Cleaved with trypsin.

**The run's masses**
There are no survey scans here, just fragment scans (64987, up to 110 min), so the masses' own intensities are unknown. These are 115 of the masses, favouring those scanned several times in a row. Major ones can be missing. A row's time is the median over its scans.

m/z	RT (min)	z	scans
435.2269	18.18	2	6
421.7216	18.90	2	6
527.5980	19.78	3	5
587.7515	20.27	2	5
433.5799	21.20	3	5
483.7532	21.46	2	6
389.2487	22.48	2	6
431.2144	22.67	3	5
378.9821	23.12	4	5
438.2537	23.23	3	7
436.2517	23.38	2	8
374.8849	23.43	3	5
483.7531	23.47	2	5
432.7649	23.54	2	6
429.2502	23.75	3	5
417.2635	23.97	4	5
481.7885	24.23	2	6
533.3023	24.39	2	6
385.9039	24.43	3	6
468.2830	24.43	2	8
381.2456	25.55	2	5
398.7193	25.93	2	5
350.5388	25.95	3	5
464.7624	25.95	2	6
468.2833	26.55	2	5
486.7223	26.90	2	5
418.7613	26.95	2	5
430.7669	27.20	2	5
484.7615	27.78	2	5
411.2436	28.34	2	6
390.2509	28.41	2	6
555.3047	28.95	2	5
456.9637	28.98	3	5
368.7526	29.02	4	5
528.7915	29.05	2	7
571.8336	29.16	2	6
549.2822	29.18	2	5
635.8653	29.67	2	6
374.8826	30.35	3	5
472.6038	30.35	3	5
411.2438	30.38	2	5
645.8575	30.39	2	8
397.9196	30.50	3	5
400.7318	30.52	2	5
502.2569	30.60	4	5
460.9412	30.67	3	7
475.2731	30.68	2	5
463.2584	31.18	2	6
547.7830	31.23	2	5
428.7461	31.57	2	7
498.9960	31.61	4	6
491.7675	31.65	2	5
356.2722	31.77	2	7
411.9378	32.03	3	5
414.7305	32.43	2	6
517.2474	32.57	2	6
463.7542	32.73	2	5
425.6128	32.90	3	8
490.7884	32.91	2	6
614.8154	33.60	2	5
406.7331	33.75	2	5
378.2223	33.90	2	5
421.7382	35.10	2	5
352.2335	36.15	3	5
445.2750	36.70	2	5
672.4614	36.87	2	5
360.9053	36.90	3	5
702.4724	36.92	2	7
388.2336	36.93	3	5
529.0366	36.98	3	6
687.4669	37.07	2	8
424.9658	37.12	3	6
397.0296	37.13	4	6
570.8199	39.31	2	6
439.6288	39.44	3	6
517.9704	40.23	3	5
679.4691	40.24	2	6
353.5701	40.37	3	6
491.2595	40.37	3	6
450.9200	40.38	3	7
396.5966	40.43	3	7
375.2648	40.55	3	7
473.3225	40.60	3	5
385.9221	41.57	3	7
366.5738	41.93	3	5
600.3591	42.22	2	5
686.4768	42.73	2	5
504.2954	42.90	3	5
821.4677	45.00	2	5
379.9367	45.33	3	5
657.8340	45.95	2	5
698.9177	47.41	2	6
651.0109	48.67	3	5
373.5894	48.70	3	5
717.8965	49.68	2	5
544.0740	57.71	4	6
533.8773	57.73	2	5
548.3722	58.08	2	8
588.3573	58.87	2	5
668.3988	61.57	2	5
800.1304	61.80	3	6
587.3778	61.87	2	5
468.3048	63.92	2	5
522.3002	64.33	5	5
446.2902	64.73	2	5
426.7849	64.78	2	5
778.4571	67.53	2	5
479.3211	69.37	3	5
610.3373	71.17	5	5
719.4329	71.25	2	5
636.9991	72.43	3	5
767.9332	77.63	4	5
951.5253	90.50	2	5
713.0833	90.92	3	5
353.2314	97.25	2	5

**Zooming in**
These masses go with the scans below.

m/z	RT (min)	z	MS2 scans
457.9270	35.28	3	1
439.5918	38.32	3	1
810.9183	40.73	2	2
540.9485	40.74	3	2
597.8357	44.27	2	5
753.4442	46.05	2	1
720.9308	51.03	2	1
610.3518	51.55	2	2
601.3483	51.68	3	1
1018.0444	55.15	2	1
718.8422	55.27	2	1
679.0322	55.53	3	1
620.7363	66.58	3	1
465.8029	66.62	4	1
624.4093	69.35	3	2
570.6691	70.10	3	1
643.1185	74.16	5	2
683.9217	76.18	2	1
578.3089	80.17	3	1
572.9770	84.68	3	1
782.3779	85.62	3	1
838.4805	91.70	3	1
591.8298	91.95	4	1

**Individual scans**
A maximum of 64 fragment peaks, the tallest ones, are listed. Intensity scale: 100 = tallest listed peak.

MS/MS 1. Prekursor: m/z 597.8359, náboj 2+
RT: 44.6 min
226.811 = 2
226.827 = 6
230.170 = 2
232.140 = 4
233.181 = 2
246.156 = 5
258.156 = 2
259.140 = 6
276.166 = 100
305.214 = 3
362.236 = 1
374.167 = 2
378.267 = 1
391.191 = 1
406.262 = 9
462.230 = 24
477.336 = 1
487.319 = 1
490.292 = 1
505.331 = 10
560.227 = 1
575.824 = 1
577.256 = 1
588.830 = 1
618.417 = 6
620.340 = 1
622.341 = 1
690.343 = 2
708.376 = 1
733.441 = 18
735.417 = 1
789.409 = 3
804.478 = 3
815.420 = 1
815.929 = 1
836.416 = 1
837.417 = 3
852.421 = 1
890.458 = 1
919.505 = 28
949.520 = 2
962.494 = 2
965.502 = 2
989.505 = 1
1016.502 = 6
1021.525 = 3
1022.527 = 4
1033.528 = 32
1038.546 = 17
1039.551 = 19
Peak labels:
ion	m/z
y(2)	276.166
y(3)	391.191
y(4)	462.230
y(5)	577.256
y(6)	690.343
y(7)	789.409
b(1)	406.262
b(2)	505.331
b(3)	618.417
b(4)	733.441
b(5)	804.478
b(6)	919.505
y(2)-H2O	258.156
y(2)-NH3	259.140
y(3)-NH3	374.167
y(5)-NH3	560.227
b(2)-H2O	487.319
a(1)	378.267
a(2)	477.336
parent-H2O++	588.830
tag ion	305.214
Proposed sequence: [+304.2071]-TVLDADTR (99%)

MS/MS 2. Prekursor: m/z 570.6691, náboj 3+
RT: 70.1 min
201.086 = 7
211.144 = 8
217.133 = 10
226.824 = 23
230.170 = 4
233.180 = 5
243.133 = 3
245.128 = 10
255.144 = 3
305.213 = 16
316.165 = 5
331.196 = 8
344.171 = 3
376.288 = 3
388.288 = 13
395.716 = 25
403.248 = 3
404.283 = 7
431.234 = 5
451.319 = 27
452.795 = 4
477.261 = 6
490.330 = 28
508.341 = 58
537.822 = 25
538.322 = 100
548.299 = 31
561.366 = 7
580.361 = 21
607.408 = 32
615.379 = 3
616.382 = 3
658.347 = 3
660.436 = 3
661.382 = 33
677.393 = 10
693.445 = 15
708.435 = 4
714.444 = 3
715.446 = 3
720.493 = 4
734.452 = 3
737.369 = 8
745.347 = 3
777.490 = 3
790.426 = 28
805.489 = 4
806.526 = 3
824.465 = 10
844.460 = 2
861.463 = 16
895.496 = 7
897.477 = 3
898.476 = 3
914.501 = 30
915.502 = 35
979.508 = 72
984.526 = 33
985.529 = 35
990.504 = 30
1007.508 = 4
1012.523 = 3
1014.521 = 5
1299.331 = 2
Peak labels:
ion	m/z
y(1)	451.319
y(2)	508.341
y(3)	607.408
y(4)	720.493
b(2)	477.261
b(3)	548.299
b(4)	661.382
b(5)	790.426
b(6)	861.463
b(7)	990.504
y(2)-H2O	490.330
tag ion	305.213
Proposed sequence: [+304.2071]-GDALEAEIVGK[+304.2071] (99%)

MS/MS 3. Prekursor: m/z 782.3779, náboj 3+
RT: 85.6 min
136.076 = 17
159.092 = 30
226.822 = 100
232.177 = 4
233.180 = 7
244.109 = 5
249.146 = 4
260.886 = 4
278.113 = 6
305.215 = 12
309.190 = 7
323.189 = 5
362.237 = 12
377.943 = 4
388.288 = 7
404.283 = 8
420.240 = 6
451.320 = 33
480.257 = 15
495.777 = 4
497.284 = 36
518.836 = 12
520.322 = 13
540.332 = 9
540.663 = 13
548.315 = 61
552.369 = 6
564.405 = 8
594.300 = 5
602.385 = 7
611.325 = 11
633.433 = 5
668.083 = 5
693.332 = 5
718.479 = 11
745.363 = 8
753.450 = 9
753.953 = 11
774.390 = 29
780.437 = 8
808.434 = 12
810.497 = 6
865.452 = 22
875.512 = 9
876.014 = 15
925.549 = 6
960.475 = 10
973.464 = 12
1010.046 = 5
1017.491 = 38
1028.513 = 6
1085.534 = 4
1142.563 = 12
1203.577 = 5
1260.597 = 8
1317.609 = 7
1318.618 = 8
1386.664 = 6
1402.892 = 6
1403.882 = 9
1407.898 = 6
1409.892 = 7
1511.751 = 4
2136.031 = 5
Peak labels:
ion	m/z
y(5)	497.284
y(5)++	249.146
y(6)	611.325
y(7)	774.390
y(8)	960.475
y(9)	1017.491
y(10)	1203.577
y(11)	1260.597
y(12)	1317.609
b(1)	362.237
b(2)	548.315
b(4)	808.434
b(5)	865.452
b(6)	1028.513
b(7)	1085.534
b(8)	1142.563
y(5)-NH3	480.257
y(6)-NH3	594.300
a(2)	520.322
a(4)	780.437
internal GW	244.109
internal YN	278.113
Imm-Y	136.076
Imm-W	159.092
tag ion	305.215
y(12) 13C	1318.618
Proposed sequence: [+304.2071]-GWPYGYGGWGWYNPGPAR (99%)

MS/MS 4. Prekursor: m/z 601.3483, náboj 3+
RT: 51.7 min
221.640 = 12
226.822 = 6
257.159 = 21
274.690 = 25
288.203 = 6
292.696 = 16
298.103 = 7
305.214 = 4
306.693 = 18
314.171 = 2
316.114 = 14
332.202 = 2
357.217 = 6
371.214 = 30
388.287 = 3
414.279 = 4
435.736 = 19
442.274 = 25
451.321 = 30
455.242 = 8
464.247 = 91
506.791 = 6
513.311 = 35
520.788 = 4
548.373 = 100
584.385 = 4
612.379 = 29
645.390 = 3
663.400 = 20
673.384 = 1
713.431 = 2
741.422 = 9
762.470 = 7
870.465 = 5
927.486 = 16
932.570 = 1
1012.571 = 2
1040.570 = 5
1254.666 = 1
Peak labels:
ion	m/z
y(1)	451.321
y(2)	548.373
y(2)++	274.690
y(3)	663.400
y(3)++	332.202
y(4)	762.470
y(6)	932.570
b(1)	442.274
b(1)++	221.640
b(2)	513.311
b(2)++	257.159
b(3)	612.379
b(3)++	306.693
b(4)	741.422
b(4)++	371.214
b(5)	870.465
b(5)++	435.736
b(6)	927.486
b(6)++	464.247
b(7)	1040.570
b(7)++	520.788
b(9)	1254.666
y(3)-H2O	645.390
b(6)-H2O++	455.242
a(1)	414.279
a(3)	584.385
a(4)	713.431
a(7)	1012.571
internal EEG-H2O	298.103
internal EEG	316.114
tag ion	305.214
Proposed sequence: [+304.2071]-HAVEEGLVDPK[+304.2071] (99%)

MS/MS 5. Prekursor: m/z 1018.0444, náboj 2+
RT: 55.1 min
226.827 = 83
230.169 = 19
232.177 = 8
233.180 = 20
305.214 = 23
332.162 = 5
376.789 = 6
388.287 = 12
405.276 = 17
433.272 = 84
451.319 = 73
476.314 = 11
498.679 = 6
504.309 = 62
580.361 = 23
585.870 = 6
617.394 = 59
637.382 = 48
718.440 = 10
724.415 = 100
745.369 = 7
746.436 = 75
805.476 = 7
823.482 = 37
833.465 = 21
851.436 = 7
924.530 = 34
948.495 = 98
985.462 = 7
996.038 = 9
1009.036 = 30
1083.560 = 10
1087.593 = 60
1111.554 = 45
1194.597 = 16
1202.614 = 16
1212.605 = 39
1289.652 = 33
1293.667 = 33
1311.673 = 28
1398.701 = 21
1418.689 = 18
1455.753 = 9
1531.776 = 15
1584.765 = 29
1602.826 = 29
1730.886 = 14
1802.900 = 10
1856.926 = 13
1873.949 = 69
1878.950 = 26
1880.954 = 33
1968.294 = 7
Peak labels:
ion	m/z
y(1)	451.319
y(2)	580.361
y(3)	637.382
y(4)	724.415
y(5)	823.482
y(6)	924.530
y(7)	1087.593
y(8)	1202.614
y(9)	1289.652
y(10)	1418.689
y(11)	1531.776
y(12)	1602.826
b(1)	433.272
b(2)	504.309
b(3)	617.394
b(4)	746.436
b(5)	833.465
b(6)	948.495
b(7)	1111.554
b(8)	1212.605
b(9)	1311.673
b(10)	1398.701
b(12)	1584.765
y(5)-H2O	805.476
b(8)-H2O	1194.597
b(9)-H2O	1293.667
a(1)	405.276
a(2)	476.314
a(4)	718.440
a(7)	1083.560
parent-H2O++	1009.036
tag ion	305.214
Proposed sequence: [+304.2071]-QALESDYTVSGEK[+304.2071] (99%)

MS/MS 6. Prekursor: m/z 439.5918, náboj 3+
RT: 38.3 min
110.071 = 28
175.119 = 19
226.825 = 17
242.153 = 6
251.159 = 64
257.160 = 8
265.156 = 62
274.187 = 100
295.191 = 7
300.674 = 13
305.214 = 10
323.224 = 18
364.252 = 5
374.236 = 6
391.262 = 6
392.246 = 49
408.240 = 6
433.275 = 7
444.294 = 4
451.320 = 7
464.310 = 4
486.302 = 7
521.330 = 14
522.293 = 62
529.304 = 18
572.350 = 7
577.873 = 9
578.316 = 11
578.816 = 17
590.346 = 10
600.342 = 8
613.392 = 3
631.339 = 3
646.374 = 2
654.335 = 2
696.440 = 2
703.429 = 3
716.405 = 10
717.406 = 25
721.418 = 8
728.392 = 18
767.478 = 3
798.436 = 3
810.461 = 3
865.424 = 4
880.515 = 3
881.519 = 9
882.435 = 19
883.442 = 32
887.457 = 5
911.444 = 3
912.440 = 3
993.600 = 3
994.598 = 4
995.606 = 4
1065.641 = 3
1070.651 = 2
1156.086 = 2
Peak labels:
ion	m/z
y(1)	175.119
y(2)	274.187
y(5)	631.339
y(6)	728.392
b(1)	433.275
b(2)++	295.191
b(4)++	408.240
b(6)++	522.293
y(2)-NH3	257.160
b(2)-NH3	572.350
b(4)-NH3	798.436
tag ion	305.214
Proposed sequence: [+304.2071]-QRPELDVR (99%)

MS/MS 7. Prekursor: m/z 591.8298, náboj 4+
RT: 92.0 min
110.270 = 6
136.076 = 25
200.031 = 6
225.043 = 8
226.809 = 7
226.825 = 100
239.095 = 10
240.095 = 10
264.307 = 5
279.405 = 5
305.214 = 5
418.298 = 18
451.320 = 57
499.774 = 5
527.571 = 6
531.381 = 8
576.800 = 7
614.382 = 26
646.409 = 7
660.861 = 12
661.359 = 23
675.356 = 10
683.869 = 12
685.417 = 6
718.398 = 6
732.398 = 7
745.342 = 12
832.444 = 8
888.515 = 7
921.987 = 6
Peak labels: -
Proposed sequence: no peptide assigned

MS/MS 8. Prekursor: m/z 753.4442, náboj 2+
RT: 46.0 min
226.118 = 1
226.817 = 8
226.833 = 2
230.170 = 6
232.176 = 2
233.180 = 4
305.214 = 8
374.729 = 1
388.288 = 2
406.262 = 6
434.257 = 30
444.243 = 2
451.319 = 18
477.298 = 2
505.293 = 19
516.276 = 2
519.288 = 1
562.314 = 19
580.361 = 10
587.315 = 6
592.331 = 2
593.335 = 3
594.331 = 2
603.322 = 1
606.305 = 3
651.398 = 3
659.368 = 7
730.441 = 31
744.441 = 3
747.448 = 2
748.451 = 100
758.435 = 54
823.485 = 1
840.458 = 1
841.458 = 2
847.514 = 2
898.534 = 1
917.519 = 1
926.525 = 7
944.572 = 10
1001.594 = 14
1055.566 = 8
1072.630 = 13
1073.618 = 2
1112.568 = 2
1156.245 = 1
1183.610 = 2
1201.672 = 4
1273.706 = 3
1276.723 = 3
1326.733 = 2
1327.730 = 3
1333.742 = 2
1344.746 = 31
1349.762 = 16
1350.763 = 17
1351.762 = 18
Peak labels:
ion	m/z
y(1)	451.319
y(2)	580.361
y(3)	651.398
y(4)	748.451
y(4)++	374.729
y(5)	847.514
y(6)	944.572
y(7)	1001.594
y(8)	1072.630
b(1)	434.257
b(2)	505.293
b(3)	562.314
b(4)	659.368
b(5)	758.435
b(7)	926.525
b(8)	1055.566
y(4)-H2O	730.441
a(1)	406.262
a(2)	477.298
a(7)	898.534
parent-H2O++	744.441
internal AGP	226.118
tag ion	305.214
Proposed sequence: [+304.2071]-EAGPVPAEK[+304.2071] (99%)

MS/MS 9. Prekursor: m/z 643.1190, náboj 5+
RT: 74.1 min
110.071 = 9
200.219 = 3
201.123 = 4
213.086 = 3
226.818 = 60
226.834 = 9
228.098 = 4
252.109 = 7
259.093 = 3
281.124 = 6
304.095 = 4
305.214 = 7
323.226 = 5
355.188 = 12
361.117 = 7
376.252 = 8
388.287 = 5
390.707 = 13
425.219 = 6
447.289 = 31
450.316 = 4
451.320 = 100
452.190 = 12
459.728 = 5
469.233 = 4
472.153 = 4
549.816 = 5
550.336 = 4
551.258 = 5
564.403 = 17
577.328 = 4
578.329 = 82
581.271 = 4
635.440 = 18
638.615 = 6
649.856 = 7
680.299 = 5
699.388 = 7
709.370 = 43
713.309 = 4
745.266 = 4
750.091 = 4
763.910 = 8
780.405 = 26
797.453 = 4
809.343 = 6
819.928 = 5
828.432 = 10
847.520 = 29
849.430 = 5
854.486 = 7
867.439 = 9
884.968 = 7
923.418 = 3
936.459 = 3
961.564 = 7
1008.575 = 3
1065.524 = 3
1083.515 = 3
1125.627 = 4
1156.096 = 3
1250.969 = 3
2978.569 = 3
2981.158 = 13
Peak labels:
ion	m/z
y(1)	451.320
y(2)	564.403
y(3)	635.440
y(5)	847.520
y(6)	961.564
y(7)++	549.816
y(9)++	649.856
y(10)++	699.388
y(11)++	763.910
y(12)++	828.432
y(13)++	884.968
b(1)	376.252
b(2)	447.289
b(3)	578.329
b(4)	709.370
b(5)	780.405
b(6)	867.439
b(8)	1083.515
b(6)-H2O	849.430
b(7)-H2O	936.459
a(3)	550.336
internal PD	213.086
internal HN	252.109
internal EE	259.093
internal GMD	304.095
internal GGMD	361.117
internal AEHN	452.190
Imm-H	110.071
tag ion	305.214
Proposed sequence: [+304.2071]-AAMMASSEGGMDIEEVAEHNPDAIK[+304.2071] (99%)

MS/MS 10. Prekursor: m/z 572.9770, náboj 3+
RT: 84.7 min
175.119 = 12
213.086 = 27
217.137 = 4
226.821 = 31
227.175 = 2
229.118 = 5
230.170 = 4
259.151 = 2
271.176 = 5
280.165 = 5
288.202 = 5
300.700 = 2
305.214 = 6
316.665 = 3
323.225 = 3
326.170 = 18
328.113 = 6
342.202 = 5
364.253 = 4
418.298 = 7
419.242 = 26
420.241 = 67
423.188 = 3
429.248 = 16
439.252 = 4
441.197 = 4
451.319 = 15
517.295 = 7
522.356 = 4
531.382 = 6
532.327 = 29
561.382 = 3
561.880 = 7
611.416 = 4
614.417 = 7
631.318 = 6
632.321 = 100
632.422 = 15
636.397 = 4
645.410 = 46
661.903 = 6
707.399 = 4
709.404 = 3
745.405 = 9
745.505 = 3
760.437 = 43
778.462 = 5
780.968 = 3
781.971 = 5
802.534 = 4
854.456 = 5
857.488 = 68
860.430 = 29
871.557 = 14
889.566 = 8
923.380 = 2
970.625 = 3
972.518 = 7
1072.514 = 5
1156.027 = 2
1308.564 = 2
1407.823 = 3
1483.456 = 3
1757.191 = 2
Peak labels:
ion	m/z
y(1)	175.119
y(2)	288.202
y(3)	419.242
y(4)	532.327
y(5)	645.410
y(6)	760.437
y(7)	857.488
y(7)++	429.248
y(8)	972.518
b(1)	420.241
b(2)	517.295
b(3)	632.321
b(4)	745.405
b(5)	860.430
b(7)	1072.514
y(2)-NH3	271.176
internal PD	213.086
internal LL	227.175
internal DL	229.118
internal PDL	326.170
internal DPD	328.113
internal DLL	342.202
internal PDLL	439.252
internal PDLD	441.197
tag ion	305.214
Proposed sequence: [+304.2071]-DPDLDPDLLMLR (99%)

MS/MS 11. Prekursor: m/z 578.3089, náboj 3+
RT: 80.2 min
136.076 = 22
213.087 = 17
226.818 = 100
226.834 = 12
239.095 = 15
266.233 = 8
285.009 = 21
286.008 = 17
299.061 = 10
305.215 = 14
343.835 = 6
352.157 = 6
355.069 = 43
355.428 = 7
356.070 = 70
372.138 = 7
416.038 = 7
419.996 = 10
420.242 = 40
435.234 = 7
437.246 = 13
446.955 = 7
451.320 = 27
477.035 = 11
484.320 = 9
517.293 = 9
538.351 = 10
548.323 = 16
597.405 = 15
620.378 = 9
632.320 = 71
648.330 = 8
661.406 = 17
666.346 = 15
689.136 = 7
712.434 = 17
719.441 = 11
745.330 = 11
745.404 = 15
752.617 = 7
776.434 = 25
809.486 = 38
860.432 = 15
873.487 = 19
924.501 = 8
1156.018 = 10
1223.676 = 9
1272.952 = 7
Relative to scan 10, the neutral mass is about 16.00 Da heavier. The peaks in common include that scan's b(1), b(2), b(3), b(4) and b(5). Shifted by that mass: that scan's y(3) to 435.234, y(4) to 548.323, y(5) to 661.406, y(6) to 776.434, y(7) to 873.487.
Peak labels:
ion	m/z
y(3)	435.234
y(4)	548.323
y(5)	661.406
y(6)	776.434
y(7)	873.487
y(7)++	437.246
b(1)	420.242
b(2)	517.293
b(3)	632.320
b(4)	745.404
b(5)	860.432
y(5)-CH4SO	597.405
y(6)-CH4SO	712.434
y(7)-CH4SO	809.486
tag ion	305.215
Proposed sequence: [+304.2071]-DPDLDPDLLM[+15.9949]LR (99%)

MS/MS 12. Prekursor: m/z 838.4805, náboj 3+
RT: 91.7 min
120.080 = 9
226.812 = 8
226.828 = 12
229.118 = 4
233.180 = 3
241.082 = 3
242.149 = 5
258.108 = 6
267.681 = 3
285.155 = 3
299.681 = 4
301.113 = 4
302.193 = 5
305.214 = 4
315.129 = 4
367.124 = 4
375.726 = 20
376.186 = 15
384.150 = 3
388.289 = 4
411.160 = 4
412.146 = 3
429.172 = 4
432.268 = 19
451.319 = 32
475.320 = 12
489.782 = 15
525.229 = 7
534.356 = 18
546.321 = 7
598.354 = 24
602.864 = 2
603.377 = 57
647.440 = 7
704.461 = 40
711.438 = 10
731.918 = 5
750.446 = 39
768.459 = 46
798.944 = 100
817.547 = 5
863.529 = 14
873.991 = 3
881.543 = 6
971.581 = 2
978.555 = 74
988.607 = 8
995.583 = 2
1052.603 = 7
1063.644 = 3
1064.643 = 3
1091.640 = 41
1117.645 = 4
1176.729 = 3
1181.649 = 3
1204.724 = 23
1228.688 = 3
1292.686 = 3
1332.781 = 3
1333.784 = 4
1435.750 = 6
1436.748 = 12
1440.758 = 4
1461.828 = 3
Peak labels:
ion	m/z
y(1)	451.319
y(2)	598.354
y(2)++	299.681
y(3)	711.438
y(4)	768.459
y(5)	881.543
y(6)	995.583
y(7)	1052.603
y(8)	1181.649
b(2)	475.320
b(3)	603.377
b(4)	750.446
b(5)	863.529
b(6)	978.555
b(7)	1091.640
b(8)	1204.724
b(9)	1332.781
b(10)	1461.828
y(2)-CH4SO	534.356
y(2)-CH4SO++	267.681
y(3)-CH4SO	647.440
y(4)-CH4SO	704.461
y(5)-CH4SO	817.547
y(6)-NH3++	489.782
y(7)-CH4SO	988.607
y(8)-CH4SO	1117.645
y(9)-NH3	1292.686
y(13)-NH3++	873.991
a(7)	1063.644
a(8)	1176.729
internal LD	229.118
internal LQ	242.149
internal QE	258.108
internal GNI	285.155
internal EGN	301.113
internal QEG	315.129
internal FLD	376.186
internal QEGN	429.172
Imm-F	120.080
tag ion	305.214
a(7) 13C	1064.643
b(9) 13C	1333.784
Proposed sequence: [+304.2071]-GLQFLDLIQEGNIGLM[+15.9949]K[+304.2071] (99%)

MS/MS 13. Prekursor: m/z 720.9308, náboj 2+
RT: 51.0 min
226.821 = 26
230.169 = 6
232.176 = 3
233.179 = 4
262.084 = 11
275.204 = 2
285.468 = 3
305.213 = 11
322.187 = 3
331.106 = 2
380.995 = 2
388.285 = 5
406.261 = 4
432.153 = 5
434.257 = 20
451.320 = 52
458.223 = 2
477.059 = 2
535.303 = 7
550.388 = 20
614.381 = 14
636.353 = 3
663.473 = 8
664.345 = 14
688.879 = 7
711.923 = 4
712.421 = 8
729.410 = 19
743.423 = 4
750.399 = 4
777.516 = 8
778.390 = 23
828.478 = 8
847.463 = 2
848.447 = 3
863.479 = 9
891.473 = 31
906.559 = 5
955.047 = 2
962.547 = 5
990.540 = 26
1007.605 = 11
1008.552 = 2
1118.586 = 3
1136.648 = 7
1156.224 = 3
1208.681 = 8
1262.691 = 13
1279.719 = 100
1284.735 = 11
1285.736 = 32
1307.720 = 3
Peak labels:
ion	m/z
y(1)	451.320
y(2)	550.388
y(3)	663.473
y(4)	777.516
y(5)	906.559
y(6)	1007.605
b(1)	434.257
b(2)	535.303
b(3)	664.345
b(4)	778.390
b(5)	891.473
b(6)	990.540
a(1)	406.261
a(3)	636.353
a(4)	750.399
a(5)	863.479
a(6)	962.547
parent-H2O++	711.923
parent-NH3++	712.421
internal TENL	458.223
tag ion	305.213
Proposed sequence: [+304.2071]-ETENLVK[+304.2071] (99%)

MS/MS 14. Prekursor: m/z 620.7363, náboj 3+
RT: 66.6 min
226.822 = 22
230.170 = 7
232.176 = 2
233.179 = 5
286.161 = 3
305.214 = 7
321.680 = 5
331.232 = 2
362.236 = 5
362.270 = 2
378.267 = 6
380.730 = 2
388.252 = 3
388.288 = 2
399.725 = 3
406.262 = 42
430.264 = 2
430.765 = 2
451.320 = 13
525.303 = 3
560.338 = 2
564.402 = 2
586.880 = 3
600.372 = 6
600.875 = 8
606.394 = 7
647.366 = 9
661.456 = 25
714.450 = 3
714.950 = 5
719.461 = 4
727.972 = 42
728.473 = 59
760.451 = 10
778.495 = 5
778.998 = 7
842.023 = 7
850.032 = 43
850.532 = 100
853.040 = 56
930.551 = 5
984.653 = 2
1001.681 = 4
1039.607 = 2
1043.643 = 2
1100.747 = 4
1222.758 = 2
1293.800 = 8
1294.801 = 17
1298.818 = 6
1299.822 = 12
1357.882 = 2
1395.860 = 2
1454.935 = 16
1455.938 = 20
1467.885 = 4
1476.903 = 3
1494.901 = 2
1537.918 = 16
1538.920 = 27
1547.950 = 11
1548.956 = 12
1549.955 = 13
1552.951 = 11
Peak labels:
ion	m/z
y(1)	451.320
y(2)	564.402
y(3)	661.456
y(3)++	331.232
y(6)	1001.681
y(7)	1100.747
y(10)	1357.882
y(11)	1454.935
y(11)++	727.972
b(1)	406.262
b(3)	560.338
b(4)	647.366
b(5)	760.451
b(7)	930.551
b(8)	1043.643
b(9)++	600.372
y(6)-NH3	984.653
y(11)-NH3++	719.461
a(1)	378.267
internal PGSIVA	525.303
tag ion	305.214
b(9)++ 13C	600.875
y(11)++ 13C	728.473
y(11) 13C	1455.938
Proposed sequence: [+304.2071]-TPGSIVAIRPIK[+304.2071] (99%)

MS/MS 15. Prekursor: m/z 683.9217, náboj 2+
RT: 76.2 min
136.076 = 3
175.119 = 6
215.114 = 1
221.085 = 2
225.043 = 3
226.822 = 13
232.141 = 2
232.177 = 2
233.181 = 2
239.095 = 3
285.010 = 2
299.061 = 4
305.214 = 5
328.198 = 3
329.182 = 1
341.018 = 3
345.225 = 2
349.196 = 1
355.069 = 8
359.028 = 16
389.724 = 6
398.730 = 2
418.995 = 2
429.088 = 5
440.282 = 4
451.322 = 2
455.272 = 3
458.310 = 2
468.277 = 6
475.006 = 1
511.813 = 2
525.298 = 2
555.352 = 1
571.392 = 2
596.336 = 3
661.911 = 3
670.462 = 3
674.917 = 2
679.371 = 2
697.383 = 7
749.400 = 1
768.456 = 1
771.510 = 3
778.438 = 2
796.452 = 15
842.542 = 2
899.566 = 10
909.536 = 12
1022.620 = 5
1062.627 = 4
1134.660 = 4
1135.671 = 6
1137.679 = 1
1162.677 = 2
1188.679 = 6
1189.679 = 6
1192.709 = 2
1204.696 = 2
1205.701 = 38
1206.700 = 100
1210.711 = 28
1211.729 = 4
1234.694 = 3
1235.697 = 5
Peak labels:
ion	m/z
y(1)	175.119
y(2)	232.141
y(3)	345.225
y(4)	458.310
y(5)	571.392
y(6)	670.462
y(7)	771.510
y(8)	842.542
y(9)	899.566
b(1)	468.277
b(2)	525.298
b(3)	596.336
b(4)	697.383
b(5)	796.452
b(6)	909.536
b(7)	1022.620
y(2)-NH3	215.114
y(3)-NH3	328.198
b(4)-H2O	679.371
b(5)-H2O	778.438
a(1)	440.282
a(5)	768.456
parent-H2O++	674.917
internal GATV	329.182
Imm-Y	136.076
tag ion	305.214
Proposed sequence: [+304.2071]-YGATVILLGR (99%)

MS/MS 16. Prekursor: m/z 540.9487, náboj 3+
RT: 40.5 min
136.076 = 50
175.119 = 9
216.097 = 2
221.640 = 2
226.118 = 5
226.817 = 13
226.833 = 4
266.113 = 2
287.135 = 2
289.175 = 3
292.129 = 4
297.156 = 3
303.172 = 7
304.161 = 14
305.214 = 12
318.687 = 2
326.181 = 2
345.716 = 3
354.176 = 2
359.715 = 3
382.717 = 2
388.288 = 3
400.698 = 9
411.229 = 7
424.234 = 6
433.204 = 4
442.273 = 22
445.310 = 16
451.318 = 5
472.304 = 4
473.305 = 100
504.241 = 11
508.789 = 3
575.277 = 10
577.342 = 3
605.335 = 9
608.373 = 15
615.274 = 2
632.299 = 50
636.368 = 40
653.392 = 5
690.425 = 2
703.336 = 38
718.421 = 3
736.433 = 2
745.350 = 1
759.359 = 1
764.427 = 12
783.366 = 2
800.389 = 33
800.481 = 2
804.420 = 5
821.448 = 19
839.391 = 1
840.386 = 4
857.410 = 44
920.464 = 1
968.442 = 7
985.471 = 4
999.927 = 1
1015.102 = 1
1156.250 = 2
Peak labels:
ion	m/z
y(1)	175.119
y(2)	304.161
y(3)	433.204
y(4)	504.241
y(5)	575.277
y(6)	632.299
y(7)	703.336
y(8)	800.389
y(8)++	400.698
y(9)	857.410
y(10)	985.471
b(2)	473.305
b(3)	636.368
b(4)	764.427
b(5)	821.448
y(2)-NH3	287.135
y(6)-NH3	615.274
y(8)-NH3	783.366
y(9)-NH3	840.386
y(10)-NH3	968.442
b(5)-NH3	804.420
a(2)	445.310
a(3)	608.373
a(4)	736.433
internal GPA	226.118
internal YQ	292.129
internal PAGA	297.156
internal QGPA	354.176
Imm-Y	136.076
tag ion	305.214
Proposed sequence: [+304.2071]-PAYQGPAGAAEER (99%)

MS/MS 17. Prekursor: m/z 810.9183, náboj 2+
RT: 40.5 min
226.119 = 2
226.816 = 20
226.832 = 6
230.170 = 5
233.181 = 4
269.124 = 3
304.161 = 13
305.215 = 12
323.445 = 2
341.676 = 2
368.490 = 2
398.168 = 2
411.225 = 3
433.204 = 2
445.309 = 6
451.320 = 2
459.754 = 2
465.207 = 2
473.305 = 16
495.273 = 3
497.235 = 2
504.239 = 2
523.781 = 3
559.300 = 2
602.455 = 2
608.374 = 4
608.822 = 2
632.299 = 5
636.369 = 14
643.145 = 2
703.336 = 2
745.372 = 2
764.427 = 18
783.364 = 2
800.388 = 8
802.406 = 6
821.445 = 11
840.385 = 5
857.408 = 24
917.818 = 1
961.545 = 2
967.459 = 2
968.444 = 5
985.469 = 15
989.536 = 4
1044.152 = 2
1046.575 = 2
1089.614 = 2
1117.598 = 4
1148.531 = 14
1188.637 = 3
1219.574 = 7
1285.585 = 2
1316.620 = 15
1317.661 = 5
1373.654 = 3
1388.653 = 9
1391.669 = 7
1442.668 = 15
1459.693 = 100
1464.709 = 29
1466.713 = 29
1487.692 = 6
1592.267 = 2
The same neutral mass as scan 16, at another charge and at about the same time. The peaks in common include that scan's y(2), y(3), y(4), y(6), y(7), y(8), y(9) and y(10).
Peak labels:
ion	m/z
y(2)	304.161
y(3)	433.204
y(4)	504.239
y(6)	632.299
y(7)	703.336
y(8)	800.388
y(9)	857.408
y(10)	985.469
y(11)	1148.531
y(12)	1219.574
b(2)	473.305
b(3)	636.369
b(4)	764.427
b(5)	821.445
b(7)	989.536
b(9)	1117.598
b(10)	1188.637
b(11)	1317.661
y(8)-NH3	783.364
y(9)-NH3	840.385
y(10)-H2O	967.459
y(10)-NH3	968.444
a(2)	445.309
a(3)	608.374
a(7)	961.545
parent-NH3++	802.406
internal GPA	226.119
internal PAGAAE	497.235
tag ion	305.215
Proposed sequence: [+304.2071]-PAYQGPAGAAEER (99%)

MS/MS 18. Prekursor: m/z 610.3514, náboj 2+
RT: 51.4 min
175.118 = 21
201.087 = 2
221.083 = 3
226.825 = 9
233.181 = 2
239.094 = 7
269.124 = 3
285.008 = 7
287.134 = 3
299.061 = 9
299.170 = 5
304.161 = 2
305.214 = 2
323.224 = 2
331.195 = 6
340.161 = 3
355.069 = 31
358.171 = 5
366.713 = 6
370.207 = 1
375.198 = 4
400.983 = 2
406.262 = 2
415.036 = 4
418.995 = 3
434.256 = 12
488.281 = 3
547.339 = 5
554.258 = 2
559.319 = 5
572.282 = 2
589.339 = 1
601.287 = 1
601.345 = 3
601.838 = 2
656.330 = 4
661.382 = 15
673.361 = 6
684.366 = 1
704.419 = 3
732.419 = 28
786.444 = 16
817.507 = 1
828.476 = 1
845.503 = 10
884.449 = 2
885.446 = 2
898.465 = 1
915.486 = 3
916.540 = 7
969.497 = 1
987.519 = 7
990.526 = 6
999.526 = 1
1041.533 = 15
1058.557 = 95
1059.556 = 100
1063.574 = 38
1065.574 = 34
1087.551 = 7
Peak labels:
ion	m/z
y(1)	175.118
y(2)	304.161
y(3)	375.198
y(4)	488.281
y(5)	559.319
y(6)	673.361
y(7)	786.444
b(1)	434.256
b(2)	547.339
b(3)	661.382
b(4)	732.419
b(5)	845.503
b(6)	916.540
y(2)-NH3	287.134
y(3)-NH3	358.171
y(6)-NH3	656.330
b(5)-NH3	828.476
a(1)	406.262
a(5)	817.507
parent-H2O++	601.345
parent-NH3++	601.838
internal INA	299.170
internal NALA	370.207
tag ion	305.214
Proposed sequence: [+304.2071]-EINALAER (99%)

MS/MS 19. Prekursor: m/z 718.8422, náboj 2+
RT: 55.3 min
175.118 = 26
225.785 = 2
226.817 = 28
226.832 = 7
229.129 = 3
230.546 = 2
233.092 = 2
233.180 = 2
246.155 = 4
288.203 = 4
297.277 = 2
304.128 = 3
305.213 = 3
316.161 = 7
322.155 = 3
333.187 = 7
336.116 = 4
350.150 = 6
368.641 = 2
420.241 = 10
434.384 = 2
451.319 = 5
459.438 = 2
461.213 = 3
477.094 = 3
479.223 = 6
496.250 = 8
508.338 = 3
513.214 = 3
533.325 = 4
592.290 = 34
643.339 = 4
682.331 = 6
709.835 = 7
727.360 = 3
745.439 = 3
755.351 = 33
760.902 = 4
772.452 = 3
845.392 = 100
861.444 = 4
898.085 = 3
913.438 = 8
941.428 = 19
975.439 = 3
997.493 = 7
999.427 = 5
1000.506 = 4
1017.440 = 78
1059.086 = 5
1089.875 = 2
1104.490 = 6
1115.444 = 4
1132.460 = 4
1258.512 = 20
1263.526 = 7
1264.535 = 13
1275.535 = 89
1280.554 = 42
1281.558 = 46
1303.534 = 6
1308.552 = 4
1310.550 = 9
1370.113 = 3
Peak labels:
ion	m/z
y(1)	175.118
y(2)	246.155
y(3)	333.187
y(4)	496.250
y(5)	682.331
y(6)	845.392
y(8)	1017.440
b(1)	420.241
b(3)	592.290
b(4)	755.351
b(5)	941.428
b(6)	1104.490
y(2)-NH3	229.129
y(3)-NH3	316.161
y(4)-NH3	479.223
y(8)-H2O	999.427
a(4)	727.360
a(5)	913.438
parent-H2O++	709.835
internal YW-CO	322.155
internal GDY	336.116
internal YW	350.150
internal YWY	513.214
tag ion	305.213
Proposed sequence: [+304.2071]-DGDYWYSAR (99%)

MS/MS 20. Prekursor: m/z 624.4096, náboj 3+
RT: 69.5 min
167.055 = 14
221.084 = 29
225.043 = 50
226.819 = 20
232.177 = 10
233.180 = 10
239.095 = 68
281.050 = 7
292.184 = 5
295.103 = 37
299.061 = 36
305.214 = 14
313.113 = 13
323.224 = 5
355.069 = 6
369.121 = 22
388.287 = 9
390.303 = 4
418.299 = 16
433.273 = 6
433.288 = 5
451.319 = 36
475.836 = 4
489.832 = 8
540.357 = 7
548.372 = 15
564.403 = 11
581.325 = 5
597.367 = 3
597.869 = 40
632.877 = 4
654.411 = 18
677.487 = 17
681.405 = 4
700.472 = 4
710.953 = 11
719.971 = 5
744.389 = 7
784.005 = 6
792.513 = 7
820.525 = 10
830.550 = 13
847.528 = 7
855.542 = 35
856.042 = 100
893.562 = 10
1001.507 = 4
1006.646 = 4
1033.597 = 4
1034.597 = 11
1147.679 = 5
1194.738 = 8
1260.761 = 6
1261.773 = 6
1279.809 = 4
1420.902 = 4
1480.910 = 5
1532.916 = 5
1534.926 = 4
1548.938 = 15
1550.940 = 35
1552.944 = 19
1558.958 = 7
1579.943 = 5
Peak labels:
ion	m/z
y(1)	451.319
y(2)	564.403
y(3)	677.487
y(4)	792.513
y(5)	893.562
y(6)	1006.646
y(7)++	719.971
b(1)	433.273
b(2)++	433.288
b(3)++	489.832
b(4)++	540.357
b(5)	1194.738
b(5)++	597.869
b(6)++	654.411
b(7)	1420.902
b(7)++	710.953
tag ion	305.214
Proposed sequence: [+304.2071]-QK[+304.2071]LTDLIK[+304.2071] (99%)

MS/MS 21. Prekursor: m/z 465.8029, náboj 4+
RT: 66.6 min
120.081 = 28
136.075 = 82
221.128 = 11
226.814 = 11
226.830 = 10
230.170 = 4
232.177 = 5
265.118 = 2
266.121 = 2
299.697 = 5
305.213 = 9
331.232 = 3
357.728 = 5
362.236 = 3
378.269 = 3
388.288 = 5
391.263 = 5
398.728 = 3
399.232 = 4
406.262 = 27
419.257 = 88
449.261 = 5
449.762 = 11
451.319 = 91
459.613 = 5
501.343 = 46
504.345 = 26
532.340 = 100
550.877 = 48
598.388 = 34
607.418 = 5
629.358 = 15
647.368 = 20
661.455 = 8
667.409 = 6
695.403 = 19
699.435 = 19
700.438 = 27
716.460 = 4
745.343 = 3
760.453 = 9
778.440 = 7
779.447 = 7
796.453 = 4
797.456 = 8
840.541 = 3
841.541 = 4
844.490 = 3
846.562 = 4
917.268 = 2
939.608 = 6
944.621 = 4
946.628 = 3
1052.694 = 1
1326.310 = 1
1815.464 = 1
Same neutral mass as scan 14, at another charge and at about the same time. Shared peaks include scan 14's b(1), b(4), b(5), y(1), y(3) and y(3)++.
Peak labels:
ion	m/z
y(1)	451.319
y(3)	661.455
y(3)++	331.232
y(6)++	501.343
y(7)++	550.877
y(8)++	607.418
b(1)	406.262
b(4)	647.368
b(5)	760.453
b(4)-H2O	629.358
a(1)	378.269
a(3)	532.340
tag ion	305.213
Proposed sequence: [+304.2071]-TPGSIVAIRPIK[+304.2071] (99%)

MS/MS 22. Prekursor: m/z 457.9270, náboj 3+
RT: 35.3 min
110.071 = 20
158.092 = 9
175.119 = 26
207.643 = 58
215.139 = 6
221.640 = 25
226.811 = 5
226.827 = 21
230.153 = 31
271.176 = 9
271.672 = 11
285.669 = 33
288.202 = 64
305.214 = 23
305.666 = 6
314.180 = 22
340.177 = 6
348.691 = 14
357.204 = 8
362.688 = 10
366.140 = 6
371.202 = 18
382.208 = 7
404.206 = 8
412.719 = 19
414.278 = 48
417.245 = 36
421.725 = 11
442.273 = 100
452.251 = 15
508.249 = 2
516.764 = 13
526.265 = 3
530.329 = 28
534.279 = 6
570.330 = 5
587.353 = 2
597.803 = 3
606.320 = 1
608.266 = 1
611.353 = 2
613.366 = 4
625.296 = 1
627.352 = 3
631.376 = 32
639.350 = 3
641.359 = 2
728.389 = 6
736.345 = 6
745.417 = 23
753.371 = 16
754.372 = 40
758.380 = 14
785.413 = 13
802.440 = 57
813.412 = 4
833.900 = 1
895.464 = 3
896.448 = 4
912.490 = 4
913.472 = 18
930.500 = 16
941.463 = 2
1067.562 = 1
Peak labels:
ion	m/z
y(1)	175.119
y(2)	288.202
y(3)	417.245
y(4)	530.329
y(5)	631.376
y(6)	745.417
y(7)	802.440
y(8)	930.500
b(1)	442.273
b(1)++	221.640
b(2)	570.330
b(2)++	285.669
b(3)	627.352
b(3)++	314.180
b(4)++	371.202
b(5)++	421.725
y(1)-NH3	158.092
y(2)-NH3	271.176
y(5)-H2O	613.366
y(6)-NH3	728.389
y(7)-NH3	785.413
y(8)-H2O	912.490
y(8)-NH3	913.472
b(3)-NH3++	305.666
b(4)-NH3++	362.688
b(5)-H2O++	412.719
b(7)-NH3++	534.279
a(1)	414.278
parent-NH3+++	452.251
internal TI	215.139
Imm-H	110.071
tag ion	305.214
Proposed sequence: [+304.2071]-HQGNTIEIR (99%)

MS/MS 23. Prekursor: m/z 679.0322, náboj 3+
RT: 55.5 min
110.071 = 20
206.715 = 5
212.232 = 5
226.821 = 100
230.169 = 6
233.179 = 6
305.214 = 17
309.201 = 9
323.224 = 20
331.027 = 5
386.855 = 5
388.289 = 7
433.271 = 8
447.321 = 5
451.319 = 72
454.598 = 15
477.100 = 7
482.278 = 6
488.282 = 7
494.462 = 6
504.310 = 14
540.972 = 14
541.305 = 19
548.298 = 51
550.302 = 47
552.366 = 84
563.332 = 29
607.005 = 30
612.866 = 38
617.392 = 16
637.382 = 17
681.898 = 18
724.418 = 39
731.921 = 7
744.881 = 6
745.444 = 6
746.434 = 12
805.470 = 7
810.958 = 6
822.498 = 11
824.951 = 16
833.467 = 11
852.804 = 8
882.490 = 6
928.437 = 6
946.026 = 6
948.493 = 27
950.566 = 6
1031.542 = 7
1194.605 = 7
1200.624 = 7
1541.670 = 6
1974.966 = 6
The same neutral mass as scan 5, at another charge and at about the same time. Recurring here: that scan's b(2), b(3), b(4), b(5), b(6), y(1), y(3) and y(4).
Peak labels:
ion	m/z
y(1)	451.319
y(3)	637.382
y(4)	724.418
b(1)	433.271
b(2)	504.310
b(3)	617.392
b(4)	746.434
b(5)	833.467
b(6)	948.493
y(2)-NH3	563.332
y(5)-H2O	805.470
tag ion	305.214
Proposed sequence: [+304.2071]-QALESDYTVSGEK[+304.2071] (99%)

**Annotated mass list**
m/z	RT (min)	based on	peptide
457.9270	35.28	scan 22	[+304.2071]-HQGNTIEIR
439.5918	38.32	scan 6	[+304.2071]-QRPELDVR
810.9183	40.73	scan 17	[+304.2071]-PAYQGPAGAAEER
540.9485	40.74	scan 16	[+304.2071]-PAYQGPAGAAEER
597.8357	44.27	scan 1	[+304.2071]-TVLDADTR
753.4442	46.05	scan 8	[+304.2071]-EAGPVPAEK[+304.2071]
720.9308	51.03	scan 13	[+304.2071]-ETENLVK[+304.2071]
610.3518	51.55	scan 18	[+304.2071]-EINALAER
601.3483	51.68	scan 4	[+304.2071]-HAVEEGLVDPK[+304.2071]
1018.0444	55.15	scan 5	[+304.2071]-QALESDYTVSGEK[+304.2071]
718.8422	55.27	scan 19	[+304.2071]-DGDYWYSAR
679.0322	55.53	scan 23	[+304.2071]-QALESDYTVSGEK[+304.2071]
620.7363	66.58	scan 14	[+304.2071]-TPGSIVAIRPIK[+304.2071]
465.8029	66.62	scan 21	[+304.2071]-TPGSIVAIRPIK[+304.2071]
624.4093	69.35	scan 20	[+304.2071]-QK[+304.2071]LTDLIK[+304.2071]
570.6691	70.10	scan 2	[+304.2071]-GDALEAEIVGK[+304.2071]
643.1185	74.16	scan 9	[+304.2071]-AAMMASSEGGMDIEEVAEHNPDAIK[+304.2071]
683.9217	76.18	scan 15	[+304.2071]-YGATVILLGR
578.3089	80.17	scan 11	[+304.2071]-DPDLDPDLLM[+15.9949]LR
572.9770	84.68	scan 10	[+304.2071]-DPDLDPDLLMLR
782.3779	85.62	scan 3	[+304.2071]-GWPYGYGGWGWYNPGPAR
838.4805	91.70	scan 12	[+304.2071]-GLQFLDLIQEGNIGLM[+15.9949]K[+304.2071]
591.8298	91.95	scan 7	unknown